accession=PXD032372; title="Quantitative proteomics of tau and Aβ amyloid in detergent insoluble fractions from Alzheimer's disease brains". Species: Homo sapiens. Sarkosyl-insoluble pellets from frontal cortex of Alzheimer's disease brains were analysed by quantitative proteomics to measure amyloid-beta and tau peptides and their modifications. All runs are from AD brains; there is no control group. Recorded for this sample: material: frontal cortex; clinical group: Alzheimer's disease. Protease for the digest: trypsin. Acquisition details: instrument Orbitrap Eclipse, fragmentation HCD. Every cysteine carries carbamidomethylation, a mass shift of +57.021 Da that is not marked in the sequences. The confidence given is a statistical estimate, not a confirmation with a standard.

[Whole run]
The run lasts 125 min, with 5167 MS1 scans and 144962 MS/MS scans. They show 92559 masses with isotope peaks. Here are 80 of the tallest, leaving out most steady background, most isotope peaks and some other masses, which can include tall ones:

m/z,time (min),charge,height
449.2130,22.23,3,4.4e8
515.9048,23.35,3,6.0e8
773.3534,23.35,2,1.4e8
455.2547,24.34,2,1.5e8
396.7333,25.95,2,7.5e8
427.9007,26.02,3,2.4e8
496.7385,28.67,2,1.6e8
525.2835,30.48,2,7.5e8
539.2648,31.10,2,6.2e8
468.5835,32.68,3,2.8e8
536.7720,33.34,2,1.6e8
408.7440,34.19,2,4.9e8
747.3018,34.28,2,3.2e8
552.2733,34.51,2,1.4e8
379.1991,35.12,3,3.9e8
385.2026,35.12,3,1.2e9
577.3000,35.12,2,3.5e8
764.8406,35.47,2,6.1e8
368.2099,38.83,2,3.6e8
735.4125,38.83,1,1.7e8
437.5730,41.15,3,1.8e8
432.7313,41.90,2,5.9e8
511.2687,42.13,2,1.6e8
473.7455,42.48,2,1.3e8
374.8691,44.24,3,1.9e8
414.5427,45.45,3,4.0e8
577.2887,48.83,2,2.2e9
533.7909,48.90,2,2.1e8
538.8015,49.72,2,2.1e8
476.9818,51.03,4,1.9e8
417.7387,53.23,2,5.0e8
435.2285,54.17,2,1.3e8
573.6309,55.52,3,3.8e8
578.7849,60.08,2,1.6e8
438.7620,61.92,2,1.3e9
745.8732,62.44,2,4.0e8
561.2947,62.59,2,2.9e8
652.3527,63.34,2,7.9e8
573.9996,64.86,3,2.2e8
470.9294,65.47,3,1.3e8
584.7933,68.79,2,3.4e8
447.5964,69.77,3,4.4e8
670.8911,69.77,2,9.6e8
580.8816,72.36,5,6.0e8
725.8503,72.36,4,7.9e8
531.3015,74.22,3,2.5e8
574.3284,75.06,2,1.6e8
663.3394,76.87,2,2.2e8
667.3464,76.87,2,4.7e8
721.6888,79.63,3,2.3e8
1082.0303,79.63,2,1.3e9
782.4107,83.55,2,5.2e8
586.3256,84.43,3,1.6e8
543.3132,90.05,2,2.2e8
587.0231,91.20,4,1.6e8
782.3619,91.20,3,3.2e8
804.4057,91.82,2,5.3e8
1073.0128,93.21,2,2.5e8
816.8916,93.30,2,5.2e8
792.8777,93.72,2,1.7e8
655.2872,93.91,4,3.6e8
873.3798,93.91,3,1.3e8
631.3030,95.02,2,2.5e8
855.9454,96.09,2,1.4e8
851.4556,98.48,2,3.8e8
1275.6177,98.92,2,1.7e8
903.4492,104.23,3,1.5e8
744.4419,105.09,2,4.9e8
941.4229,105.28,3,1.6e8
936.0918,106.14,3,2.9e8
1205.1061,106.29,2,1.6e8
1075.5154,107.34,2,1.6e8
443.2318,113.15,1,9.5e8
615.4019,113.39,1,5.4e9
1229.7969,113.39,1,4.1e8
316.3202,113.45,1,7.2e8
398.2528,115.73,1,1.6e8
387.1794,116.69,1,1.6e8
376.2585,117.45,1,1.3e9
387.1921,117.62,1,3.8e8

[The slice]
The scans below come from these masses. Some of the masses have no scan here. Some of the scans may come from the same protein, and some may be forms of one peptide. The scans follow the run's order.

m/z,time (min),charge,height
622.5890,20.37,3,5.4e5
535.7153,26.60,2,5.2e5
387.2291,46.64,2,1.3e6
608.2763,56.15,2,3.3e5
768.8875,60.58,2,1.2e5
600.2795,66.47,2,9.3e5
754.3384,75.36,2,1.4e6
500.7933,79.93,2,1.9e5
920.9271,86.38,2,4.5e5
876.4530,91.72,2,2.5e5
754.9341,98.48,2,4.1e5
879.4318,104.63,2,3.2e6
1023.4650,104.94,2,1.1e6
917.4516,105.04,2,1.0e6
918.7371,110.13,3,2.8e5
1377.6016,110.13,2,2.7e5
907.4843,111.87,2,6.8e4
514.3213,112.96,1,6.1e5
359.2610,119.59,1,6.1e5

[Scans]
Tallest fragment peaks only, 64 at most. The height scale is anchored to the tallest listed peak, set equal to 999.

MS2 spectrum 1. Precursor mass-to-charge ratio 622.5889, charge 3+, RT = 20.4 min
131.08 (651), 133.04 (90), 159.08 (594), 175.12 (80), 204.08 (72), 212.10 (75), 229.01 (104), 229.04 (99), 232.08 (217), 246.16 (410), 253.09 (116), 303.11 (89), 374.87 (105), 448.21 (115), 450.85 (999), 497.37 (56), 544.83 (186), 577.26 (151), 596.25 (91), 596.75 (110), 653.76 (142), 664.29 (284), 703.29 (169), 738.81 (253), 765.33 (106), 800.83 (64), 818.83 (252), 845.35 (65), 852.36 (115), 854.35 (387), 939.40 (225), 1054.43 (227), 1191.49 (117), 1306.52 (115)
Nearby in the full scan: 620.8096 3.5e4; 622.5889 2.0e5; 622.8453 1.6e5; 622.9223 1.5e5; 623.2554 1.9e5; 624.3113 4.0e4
Suggested sequence: SAACAVDHDSSTSESDAR
Reliability: 0.99
Source protein: Isoform 2 of Ephexin-1 (NGEF, Q8N5V2-2)
Fragment matches:
y1: 175.12
y2: 246.16
y4: 448.21
y5: 577.26
y6: 664.29
y7: 765.33
y8: 852.36
y9: 939.40
y10: 1054.43
y11: 1191.49
y11++: 596.25
y12: 1306.52
y12++: 653.76
y13++: 703.29
y14++: 738.81
y15++: 818.83
y16++: 854.35
b2: 159.08
y16-H2O++: 845.35
b3-H2O: 212.10
a2: 131.08
int(AC-CO): 204.08
int(AC): 232.08
int(DH): 253.09
int(AAC): 303.11
immonium C(cam): 133.04
y11++ isotope: 596.75

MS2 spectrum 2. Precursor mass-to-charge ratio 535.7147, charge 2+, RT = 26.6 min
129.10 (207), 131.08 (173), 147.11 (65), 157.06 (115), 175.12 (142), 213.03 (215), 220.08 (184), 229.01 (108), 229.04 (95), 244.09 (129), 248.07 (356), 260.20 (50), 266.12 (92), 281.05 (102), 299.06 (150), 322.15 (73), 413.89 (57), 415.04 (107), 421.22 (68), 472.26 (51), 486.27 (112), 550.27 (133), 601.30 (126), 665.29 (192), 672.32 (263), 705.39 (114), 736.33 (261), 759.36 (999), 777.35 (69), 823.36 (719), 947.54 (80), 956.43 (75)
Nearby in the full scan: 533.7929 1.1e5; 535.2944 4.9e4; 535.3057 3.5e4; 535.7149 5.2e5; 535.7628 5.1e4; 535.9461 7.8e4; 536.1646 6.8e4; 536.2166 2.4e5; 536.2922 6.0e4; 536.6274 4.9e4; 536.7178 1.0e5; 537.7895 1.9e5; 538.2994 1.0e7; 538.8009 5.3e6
Suggested sequence: SCSADEVM(+15.99)R
Reliability: 0.99
Source protein: Heterogeneous nuclear ribonucleoprotein H2 (HNRNPH2, P55795)
Fragment matches:
y1: 175.12
y2: 322.15
y3: 421.22
y4: 550.27
y5: 665.29
y6: 736.33
y7: 823.36
b2: 248.07
y4-CH4SO: 486.27
y5-CH4SO: 601.30
y7-CH4SO: 759.36
a2: 220.08

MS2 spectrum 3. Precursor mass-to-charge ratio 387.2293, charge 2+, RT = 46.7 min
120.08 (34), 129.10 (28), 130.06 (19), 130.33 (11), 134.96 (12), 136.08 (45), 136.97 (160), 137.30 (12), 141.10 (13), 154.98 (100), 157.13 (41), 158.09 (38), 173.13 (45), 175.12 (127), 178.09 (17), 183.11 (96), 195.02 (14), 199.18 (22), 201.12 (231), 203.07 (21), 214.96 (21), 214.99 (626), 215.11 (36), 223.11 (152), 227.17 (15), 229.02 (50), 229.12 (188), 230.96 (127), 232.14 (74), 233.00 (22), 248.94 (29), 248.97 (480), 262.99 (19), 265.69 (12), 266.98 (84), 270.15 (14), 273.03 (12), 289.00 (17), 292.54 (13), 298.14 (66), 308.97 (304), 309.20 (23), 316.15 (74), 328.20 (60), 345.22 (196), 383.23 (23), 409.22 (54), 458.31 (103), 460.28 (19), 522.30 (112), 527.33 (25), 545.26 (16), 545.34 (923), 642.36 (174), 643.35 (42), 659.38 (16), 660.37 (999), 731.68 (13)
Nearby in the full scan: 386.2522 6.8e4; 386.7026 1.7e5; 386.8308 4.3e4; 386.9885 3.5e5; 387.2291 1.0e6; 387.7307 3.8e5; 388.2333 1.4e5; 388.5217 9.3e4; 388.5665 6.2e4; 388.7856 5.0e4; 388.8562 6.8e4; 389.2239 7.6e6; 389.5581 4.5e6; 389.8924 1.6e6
Suggested sequence: IDSLLGR
Reliability: 0.50
Other candidates: LDSIIGR, probability 0.50
The sequence fits with Ile and with Leu.
Source protein: Serine/threonine-protein phosphatase PP1-alpha catalytic subunit (PPP1CA, P62136) (or a close relative)
Fragment matches (first sequence):
y1: 175.12
y2: 232.14
y3: 345.22
y4: 458.31
y5: 545.34
y6: 660.37
b2: 229.12
b3: 316.15
y1-NH3: 158.09
y2-NH3: 215.11
y3-NH3: 328.20
y5-H2O: 527.33
y6-H2O: 642.36
y6-NH3: 643.35
b3-H2O: 298.14
a2: 201.12
int(LL-CO): 199.18
int(DS): 203.07
int(LL): 227.17

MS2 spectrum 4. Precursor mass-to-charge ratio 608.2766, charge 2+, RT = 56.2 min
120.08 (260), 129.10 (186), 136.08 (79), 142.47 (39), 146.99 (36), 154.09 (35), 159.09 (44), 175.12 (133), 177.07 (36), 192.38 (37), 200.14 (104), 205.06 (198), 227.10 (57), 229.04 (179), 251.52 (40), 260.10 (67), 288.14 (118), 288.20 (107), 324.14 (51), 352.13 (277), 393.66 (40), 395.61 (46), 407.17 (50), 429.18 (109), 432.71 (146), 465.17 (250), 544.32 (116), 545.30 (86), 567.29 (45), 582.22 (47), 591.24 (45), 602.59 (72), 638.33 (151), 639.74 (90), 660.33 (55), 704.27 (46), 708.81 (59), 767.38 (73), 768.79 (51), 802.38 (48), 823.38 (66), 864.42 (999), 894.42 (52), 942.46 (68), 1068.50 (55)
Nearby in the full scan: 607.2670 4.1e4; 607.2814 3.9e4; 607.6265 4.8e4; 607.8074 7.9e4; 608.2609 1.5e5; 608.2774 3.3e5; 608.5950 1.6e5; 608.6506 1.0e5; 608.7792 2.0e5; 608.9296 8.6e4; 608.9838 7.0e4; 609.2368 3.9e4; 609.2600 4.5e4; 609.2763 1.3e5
Suggested sequence: M(+15.99)GFPEAASSFR
Reliability: 0.99
Source protein: Sterol carrier protein 2 (SCP2, P22307)
Fragment matches:
y1: 175.12
y5: 567.29
y6: 638.33
y8: 864.42
y8++: 432.71
b2: 205.06
b3: 352.13
b3-CH4SO: 288.14
a2: 177.07
a3: 324.14
int(PE): 227.10
immonium F: 120.08

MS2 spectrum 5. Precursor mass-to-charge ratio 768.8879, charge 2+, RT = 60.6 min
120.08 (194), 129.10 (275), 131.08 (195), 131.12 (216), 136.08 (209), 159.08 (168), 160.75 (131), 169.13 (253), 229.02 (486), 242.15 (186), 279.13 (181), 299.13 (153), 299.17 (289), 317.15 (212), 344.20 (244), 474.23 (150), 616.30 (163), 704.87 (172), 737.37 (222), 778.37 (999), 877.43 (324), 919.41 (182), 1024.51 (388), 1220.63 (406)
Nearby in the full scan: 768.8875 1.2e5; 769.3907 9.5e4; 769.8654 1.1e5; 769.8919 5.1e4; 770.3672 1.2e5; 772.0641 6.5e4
Suggested sequence: SAGTPVFVPEQGGYK
Reliability: 0.90
Source protein: TNF receptor-associated factor 3 (TRAF3, Q13114)
Fragment matches:
y7: 778.37
y8: 877.43
y9: 1024.51
y11: 1220.63
b2: 159.08
b4: 317.15
y1-H2O: 129.10
b4-H2O: 299.13
a2: 131.08
int(PVF): 344.20
immonium F: 120.08
immonium Y: 136.08

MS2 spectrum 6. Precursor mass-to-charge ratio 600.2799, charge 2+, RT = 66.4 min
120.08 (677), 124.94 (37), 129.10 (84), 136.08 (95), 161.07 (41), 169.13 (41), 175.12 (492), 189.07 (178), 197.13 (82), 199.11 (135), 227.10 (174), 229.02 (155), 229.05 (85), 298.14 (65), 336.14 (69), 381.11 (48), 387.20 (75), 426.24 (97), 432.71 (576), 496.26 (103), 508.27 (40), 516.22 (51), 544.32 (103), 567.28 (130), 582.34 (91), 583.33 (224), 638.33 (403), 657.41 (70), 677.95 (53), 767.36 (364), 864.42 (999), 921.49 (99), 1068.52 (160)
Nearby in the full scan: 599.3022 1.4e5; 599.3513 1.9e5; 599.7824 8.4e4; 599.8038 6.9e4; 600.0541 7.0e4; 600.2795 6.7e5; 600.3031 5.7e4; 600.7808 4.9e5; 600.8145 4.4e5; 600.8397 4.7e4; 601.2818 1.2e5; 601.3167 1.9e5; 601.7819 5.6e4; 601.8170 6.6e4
Relative to scan 4, this peptide measures about 15.99 Da lighter. Recurring here: scan 4's y1, y5, y6, y8 and y8++. Moved by the same mass: that scan's b2 to 189.07, b3 to 336.14.
Suggested sequence: MGFPEAASSFR
Reliability: 0.99
Source protein: Sterol carrier protein 2 (SCP2, P22307)
Fragment matches:
y1: 175.12
y4: 496.26
y5: 567.28
y6: 638.33
y7: 767.36
y8: 864.42
y8++: 432.71
y10: 1068.52
b2: 189.07
b3: 336.14
a2: 161.07
int(PE-CO): 199.11
int(PE): 227.10
int(PEA): 298.14
immonium F: 120.08

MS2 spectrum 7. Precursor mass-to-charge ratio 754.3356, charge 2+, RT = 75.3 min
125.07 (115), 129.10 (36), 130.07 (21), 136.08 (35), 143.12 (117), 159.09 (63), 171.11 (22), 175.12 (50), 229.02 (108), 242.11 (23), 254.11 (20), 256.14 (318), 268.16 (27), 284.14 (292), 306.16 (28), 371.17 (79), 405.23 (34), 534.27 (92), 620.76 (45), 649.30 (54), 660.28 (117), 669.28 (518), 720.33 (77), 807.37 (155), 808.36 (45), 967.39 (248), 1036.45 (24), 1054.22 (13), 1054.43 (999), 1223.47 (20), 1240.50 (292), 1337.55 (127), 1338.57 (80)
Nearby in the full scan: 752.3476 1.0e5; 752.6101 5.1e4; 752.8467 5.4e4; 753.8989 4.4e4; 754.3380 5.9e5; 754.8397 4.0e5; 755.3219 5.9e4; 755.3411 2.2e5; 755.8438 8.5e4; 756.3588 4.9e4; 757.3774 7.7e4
Suggested sequence: GLPWSCSADEVMR
Reliability: 0.99
Source protein: Heterogeneous nuclear ribonucleoprotein H2 (HNRNPH2, P55795)
Fragment matches:
y1: 175.12
y2: 306.16
y3: 405.23
y4: 534.27
y5: 649.30
y6: 720.33
y7: 807.37
y8: 967.39
y9: 1054.43
y10: 1240.50
y10++: 620.76
y11: 1337.55
y11++: 669.28
b2: 171.11
b3: 268.16
y10-NH3: 1223.47
y11-H2O++: 660.28
a2: 143.12
int(PW-CO): 256.14
int(PW): 284.14
int(PWS): 371.17
immonium W: 159.09

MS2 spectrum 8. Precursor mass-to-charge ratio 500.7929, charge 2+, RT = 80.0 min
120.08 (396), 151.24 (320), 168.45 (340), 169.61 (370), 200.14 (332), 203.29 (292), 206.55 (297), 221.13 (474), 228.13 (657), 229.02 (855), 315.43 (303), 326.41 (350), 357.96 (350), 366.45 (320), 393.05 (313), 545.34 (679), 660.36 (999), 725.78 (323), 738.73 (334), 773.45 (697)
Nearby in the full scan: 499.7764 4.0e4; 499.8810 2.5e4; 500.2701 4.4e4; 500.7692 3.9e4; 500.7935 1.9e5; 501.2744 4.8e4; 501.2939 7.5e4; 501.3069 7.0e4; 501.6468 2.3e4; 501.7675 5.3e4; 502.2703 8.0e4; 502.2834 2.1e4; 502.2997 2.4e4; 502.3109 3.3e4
Suggested sequence: LNLDSIIGR
Reliability: 0.90
Source protein: Serine/threonine-protein phosphatase PP1-alpha catalytic subunit (PPP1CA, P62136)
Fragment matches:
y5: 545.34
y6: 660.36
y7: 773.45
b2: 228.13
a2: 200.14

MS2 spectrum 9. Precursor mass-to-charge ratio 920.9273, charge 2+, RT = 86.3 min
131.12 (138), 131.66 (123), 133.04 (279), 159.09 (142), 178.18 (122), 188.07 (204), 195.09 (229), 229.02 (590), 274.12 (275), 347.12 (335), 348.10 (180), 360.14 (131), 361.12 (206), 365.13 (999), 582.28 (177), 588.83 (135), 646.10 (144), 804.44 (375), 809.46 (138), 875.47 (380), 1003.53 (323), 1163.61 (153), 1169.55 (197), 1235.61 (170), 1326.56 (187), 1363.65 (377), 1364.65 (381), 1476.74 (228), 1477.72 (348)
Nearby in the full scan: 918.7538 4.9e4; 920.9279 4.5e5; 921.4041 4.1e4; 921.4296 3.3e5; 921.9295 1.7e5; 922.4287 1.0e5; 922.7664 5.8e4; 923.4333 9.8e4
Suggested sequence: GHPLGATGLAQCAELCW
Reliability: 0.90
Source protein: Sterol carrier protein 2 (SCP2, P22307)
Fragment matches:
y2: 365.13
b2: 195.09
b9: 804.44
b10: 875.47
b11: 1003.53
b12++: 582.28
b14: 1363.65
b15: 1476.74
y2-H2O: 347.12
int(LC): 274.12
int(AQC): 360.14
int(CAE): 361.12
immonium C(cam): 133.04
immonium W: 159.09
b14 isotope: 1364.65

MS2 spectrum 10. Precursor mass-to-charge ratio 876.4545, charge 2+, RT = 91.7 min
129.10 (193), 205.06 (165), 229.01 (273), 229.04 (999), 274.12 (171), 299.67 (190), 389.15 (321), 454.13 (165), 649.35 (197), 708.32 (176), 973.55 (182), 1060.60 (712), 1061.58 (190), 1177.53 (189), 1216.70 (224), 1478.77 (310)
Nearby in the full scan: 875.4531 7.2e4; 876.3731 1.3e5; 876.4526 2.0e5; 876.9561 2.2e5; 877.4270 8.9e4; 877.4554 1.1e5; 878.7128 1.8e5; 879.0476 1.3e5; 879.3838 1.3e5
Suggested sequence: LCDFGVSTQLVNSIAK
Reliability: 0.90
Source protein: Dual specificity mitogen-activated protein kinase kinase 5 (MAP2K5, Q13163)
Fragment matches:
y9: 973.55
y10: 1060.60
y12: 1216.70
y14: 1478.77
b2: 274.12
b3: 389.15
y1-H2O: 129.10

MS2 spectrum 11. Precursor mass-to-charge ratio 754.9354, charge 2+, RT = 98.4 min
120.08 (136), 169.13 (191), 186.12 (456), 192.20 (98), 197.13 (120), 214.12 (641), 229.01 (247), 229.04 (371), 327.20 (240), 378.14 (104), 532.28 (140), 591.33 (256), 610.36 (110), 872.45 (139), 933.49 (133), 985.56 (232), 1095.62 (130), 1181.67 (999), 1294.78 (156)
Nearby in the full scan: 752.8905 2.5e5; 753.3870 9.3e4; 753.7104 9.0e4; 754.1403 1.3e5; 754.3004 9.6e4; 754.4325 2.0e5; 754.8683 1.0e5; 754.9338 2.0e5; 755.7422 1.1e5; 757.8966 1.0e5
Suggested sequence: NVLPVLNNLLENR as its M+1 isotope
Reliability: 0.85
Source protein: von Willebrand factor A domain-containing protein 8 (VWA8, A3KMH1)
Fragment matches:
y7: 872.45
y8: 985.56
y10: 1181.67
y10++: 591.33
b2: 214.12
b3: 327.20
a2: 186.12
int(PV-CO): 169.13
int(PV): 197.13

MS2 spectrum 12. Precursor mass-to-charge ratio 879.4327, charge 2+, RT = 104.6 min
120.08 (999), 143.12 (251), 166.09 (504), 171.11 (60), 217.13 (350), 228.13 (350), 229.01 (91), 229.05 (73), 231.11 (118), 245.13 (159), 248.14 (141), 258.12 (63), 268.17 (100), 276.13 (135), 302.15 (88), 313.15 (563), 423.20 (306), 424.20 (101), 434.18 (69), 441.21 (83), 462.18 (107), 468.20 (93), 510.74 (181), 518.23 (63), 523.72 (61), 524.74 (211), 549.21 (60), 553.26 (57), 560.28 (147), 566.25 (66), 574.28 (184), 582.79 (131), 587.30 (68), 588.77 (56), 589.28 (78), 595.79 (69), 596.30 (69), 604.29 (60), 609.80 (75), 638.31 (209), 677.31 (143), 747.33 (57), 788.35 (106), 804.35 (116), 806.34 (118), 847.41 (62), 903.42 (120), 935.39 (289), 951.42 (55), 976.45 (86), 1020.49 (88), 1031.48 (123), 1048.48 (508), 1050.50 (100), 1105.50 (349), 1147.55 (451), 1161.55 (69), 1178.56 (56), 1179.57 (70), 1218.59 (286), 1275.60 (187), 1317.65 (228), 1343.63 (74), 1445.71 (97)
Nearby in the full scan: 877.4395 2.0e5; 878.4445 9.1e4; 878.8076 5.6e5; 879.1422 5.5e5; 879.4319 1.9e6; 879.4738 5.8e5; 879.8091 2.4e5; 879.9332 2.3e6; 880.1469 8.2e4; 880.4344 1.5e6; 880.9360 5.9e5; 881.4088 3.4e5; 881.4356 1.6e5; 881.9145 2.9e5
Suggested sequence: GLPFGCSKEEIVQFF
Reliability: 0.99
Source protein: Heterogeneous nuclear ribonucleoprotein H2 (HNRNPH2, P55795) (or a close relative)
Fragment matches:
y1: 166.09
y2: 313.15
y3: 441.21
y11: 1343.63
b2: 171.11
b3: 268.17
b8: 847.41
b9: 976.45
b10: 1105.50
b10++: 553.26
b11: 1218.59
b11++: 609.80
b12: 1317.65
b13: 1445.71
y3-H2O: 423.20
a2: 143.12
int(PFG): 302.15
int(PFGC): 462.18
int(PFGCS): 549.21
int(PFGCSK): 677.31
immonium F: 120.08

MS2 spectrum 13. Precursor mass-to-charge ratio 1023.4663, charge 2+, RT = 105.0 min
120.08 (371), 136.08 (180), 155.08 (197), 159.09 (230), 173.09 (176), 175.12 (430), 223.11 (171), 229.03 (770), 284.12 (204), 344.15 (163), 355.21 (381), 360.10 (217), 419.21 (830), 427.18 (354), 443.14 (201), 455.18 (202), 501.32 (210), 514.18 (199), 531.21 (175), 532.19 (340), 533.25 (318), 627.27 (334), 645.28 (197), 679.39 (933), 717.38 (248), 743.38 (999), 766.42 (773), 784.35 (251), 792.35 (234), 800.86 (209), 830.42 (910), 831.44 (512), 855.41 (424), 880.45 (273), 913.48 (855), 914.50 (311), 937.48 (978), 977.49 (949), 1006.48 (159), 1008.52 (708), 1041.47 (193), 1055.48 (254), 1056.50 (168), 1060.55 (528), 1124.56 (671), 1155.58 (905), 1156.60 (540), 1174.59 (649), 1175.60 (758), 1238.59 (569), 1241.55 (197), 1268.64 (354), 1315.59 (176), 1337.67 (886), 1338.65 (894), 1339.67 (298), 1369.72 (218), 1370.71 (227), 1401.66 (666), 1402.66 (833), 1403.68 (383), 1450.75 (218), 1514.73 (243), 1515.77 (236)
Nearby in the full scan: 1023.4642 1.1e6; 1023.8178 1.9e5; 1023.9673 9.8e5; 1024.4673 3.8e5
Suggested sequence: ATEN(+0.98)DIYNFFSPLNPM(+15.99)R
Reliability: 0.80
Other candidates: ATEN(+0.98)DIYNFFSPLNP(+15.99)MR, probability 0.15
Too few site-determining ions to place the modification firmly.
Source protein: Heterogeneous nuclear ribonucleoprotein H2 (HNRNPH2, P55795)
Fragment matches (first sequence):
y1: 175.12
y3: 419.21
y4: 533.25
y6: 743.38
y7: 830.42
y8: 977.49
y9: 1124.56
y10: 1238.59
y11: 1401.66
y12: 1514.73
b2: 173.09
b5: 532.19
b6: 645.28
y3-CH4SO: 355.21
y6-CH4SO: 679.39
y7-CH4SO: 766.42
y9-CH4SO: 1060.55
y10-CH4SO: 1174.59
y11-CH4SO: 1337.67
y12-CH4SO: 1450.75
b2-H2O: 155.08
b3-H2O: 284.12
b5-H2O: 514.18
b6-H2O: 627.27
int(N(+0.98)DI): 344.15
int(EN(+0.98)D): 360.10
immonium F: 120.08
immonium Y: 136.08
y10-CH4SO isotope: 1175.60
y11 isotope: 1402.66

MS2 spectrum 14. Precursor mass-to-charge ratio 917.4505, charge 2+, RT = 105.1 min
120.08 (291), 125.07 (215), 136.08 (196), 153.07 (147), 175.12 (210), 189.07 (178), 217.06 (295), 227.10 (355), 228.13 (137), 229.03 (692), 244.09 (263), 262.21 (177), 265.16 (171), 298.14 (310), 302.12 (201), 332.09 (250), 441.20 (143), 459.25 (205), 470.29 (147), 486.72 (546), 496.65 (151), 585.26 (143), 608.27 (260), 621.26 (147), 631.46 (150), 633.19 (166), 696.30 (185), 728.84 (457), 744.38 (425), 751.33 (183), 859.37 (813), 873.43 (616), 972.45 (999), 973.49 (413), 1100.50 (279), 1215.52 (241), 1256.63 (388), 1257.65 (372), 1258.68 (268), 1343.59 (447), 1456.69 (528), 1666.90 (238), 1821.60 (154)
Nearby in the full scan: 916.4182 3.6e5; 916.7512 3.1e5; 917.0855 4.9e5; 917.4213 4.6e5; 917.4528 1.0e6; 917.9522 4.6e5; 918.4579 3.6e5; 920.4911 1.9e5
Suggested sequence: HGGTVDEYLQDQLIVF
Reliability: 0.99
Source protein: RNA 3'-terminal phosphate cyclase (RTCA, O00442)
Fragment matches:
y2: 265.16
b7: 696.30
b8: 859.37
b9: 972.45
b9++: 486.72
b10: 1100.50
b11: 1215.52
b11++: 608.27
b12: 1343.59
b13: 1456.69
b13++: 728.84
int(QD): 244.09
immonium F: 120.08
immonium Y: 136.08

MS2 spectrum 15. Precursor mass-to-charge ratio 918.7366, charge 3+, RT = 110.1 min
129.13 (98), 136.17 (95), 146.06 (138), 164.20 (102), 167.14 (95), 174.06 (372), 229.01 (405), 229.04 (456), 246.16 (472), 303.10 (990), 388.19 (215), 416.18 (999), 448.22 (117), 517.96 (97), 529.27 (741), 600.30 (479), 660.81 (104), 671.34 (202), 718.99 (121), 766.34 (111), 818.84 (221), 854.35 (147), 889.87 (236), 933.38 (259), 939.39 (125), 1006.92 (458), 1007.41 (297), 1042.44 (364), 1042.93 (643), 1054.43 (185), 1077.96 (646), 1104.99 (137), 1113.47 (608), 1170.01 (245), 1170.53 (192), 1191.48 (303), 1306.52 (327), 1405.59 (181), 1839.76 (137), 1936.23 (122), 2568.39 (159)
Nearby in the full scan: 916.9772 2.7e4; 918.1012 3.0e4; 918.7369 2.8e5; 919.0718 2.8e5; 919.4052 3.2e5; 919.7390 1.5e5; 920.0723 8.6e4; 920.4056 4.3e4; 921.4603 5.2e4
Against scan 1, the neutral mass is about 888.44 Da heavier. Shared peaks include scan 1's y2, y4, y9, y10, y11, y12, y15++ and y16++.
Suggested sequence: (+42.01)-MELLAAAFSAACAVDHDSSTSESDAR
Reliability: 0.99
Source protein: Isoform 2 of Ephexin-1 (NGEF, Q8N5V2-2)
Fragment matches:
y2: 246.16
y4: 448.22
y9: 939.39
y10: 1054.43
y11: 1191.48
y12: 1306.52
y13: 1405.59
y15++: 818.84
y16++: 854.35
y17++: 889.87
y18++: 933.38
y19++: 1006.92
y20++: 1042.44
y21++: 1077.96
y22++: 1113.47
y23++: 1170.01
b1: 174.06
b2: 303.10
b3: 416.18
b4: 529.27
b5: 600.30
b6: 671.34
a1: 146.06
a3: 388.19
y20++ isotope: 1042.93

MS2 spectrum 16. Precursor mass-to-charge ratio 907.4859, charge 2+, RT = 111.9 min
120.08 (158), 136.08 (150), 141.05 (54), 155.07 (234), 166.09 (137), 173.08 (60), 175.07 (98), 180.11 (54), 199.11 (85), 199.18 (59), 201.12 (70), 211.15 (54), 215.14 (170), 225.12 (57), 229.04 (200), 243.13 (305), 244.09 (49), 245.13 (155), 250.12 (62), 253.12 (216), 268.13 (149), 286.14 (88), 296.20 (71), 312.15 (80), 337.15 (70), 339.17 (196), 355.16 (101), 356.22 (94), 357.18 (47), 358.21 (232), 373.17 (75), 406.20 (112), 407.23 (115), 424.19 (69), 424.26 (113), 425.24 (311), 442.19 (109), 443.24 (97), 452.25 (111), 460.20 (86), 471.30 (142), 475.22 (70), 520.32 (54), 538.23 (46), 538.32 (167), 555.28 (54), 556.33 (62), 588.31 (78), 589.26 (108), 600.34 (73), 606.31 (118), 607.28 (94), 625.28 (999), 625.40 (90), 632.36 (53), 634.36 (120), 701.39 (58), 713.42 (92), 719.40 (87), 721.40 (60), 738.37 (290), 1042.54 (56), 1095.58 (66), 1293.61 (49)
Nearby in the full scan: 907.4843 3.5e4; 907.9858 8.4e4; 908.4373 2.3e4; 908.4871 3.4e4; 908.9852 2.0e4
Suggested sequence: ELISLYPFLLPTSSSF
Reliability: 0.99
Source protein: Transforming growth factor-beta receptor-associated protein 1 (TGFBRAP1, Q8WUH2)
Fragment matches:
y1: 166.09
y2: 253.12
y6: 625.28
y7: 738.37
y10: 1095.58
b2: 243.13
b3: 356.22
b4: 443.24
b5: 556.33
b6: 719.40
y6-H2O: 607.28
b2-H2O: 225.12
b4-H2O: 425.24
b5-H2O: 538.32
b6-H2O: 701.39
a2: 215.14
int(SS): 175.07
int(PT): 199.11
int(IS): 201.12
int(LP): 211.15
int(PF): 245.13
int(PTS-H2O): 268.13
int(PTS): 286.14
int(PFL): 358.21
int(PTSS): 373.17
int(PFLL): 471.30
immonium F: 120.08
immonium Y: 136.08

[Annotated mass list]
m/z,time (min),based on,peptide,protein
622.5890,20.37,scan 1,SAACAVDHDSSTSESDAR,NGEF
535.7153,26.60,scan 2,SCSADEVM(+15.99)R,HNRNPH2
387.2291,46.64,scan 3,IDSLLGR (I or L uncertain),PPP1CA (or a close relative)
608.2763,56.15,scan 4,M(+15.99)GFPEAASSFR,SCP2
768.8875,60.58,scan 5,SAGTPVFVPEQGGYK,TRAF3
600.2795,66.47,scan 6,MGFPEAASSFR,SCP2
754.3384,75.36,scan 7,GLPWSCSADEVMR,HNRNPH2
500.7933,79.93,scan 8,LNLDSIIGR,PPP1CA
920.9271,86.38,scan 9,GHPLGATGLAQCAELCW,SCP2
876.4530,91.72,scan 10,LCDFGVSTQLVNSIAK,MAP2K5
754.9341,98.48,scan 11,NVLPVLNNLLENR as its M+1 isotope,VWA8
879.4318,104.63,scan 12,GLPFGCSKEEIVQFF,HNRNPH2 (or a close relative)
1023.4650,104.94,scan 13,ATEN(+0.98)DIYNFFSPLNPM(+15.99)R (site uncertain),HNRNPH2
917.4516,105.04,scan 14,HGGTVDEYLQDQLIVF,RTCA
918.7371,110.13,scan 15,(+42.01)-MELLAAAFSAACAVDHDSSTSESDAR,NGEF
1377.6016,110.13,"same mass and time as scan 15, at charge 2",(+42.01)-MELLAAAFSAACAVDHDSSTSESDAR,NGEF
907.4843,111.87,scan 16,ELISLYPFLLPTSSSF,TGFBRAP1
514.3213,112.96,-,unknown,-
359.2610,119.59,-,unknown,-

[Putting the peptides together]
- Scans 1 and 15: 2 peptides of Isoform 2 of Ephexin-1 (NGEF, Q8N5V2-2). These scans cover residues 1-26 of its 238 residues.
- Scans 2, 7, 12 and 13: 4 peptides of Heterogeneous nuclear ribonucleoprotein H2 (HNRNPH2, P55795). These scans cover residues 17-29, 117-131 and 300-316 of its 449 residues. 1 of the peptides could also come from a close relative.
- Scans 3 and 8: 2 peptides of Serine/threonine-protein phosphatase PP1-alpha catalytic subunit (PPP1CA, P62136). These scans cover residues 7-15 of its 330 residues. 1 of the peptides could also come from a close relative.
- Scans 4, 6 and 9: 2 peptides of Sterol carrier protein 2 (SCP2, P22307). These scans cover residues 354-370 and 405-415 of its 547 residues.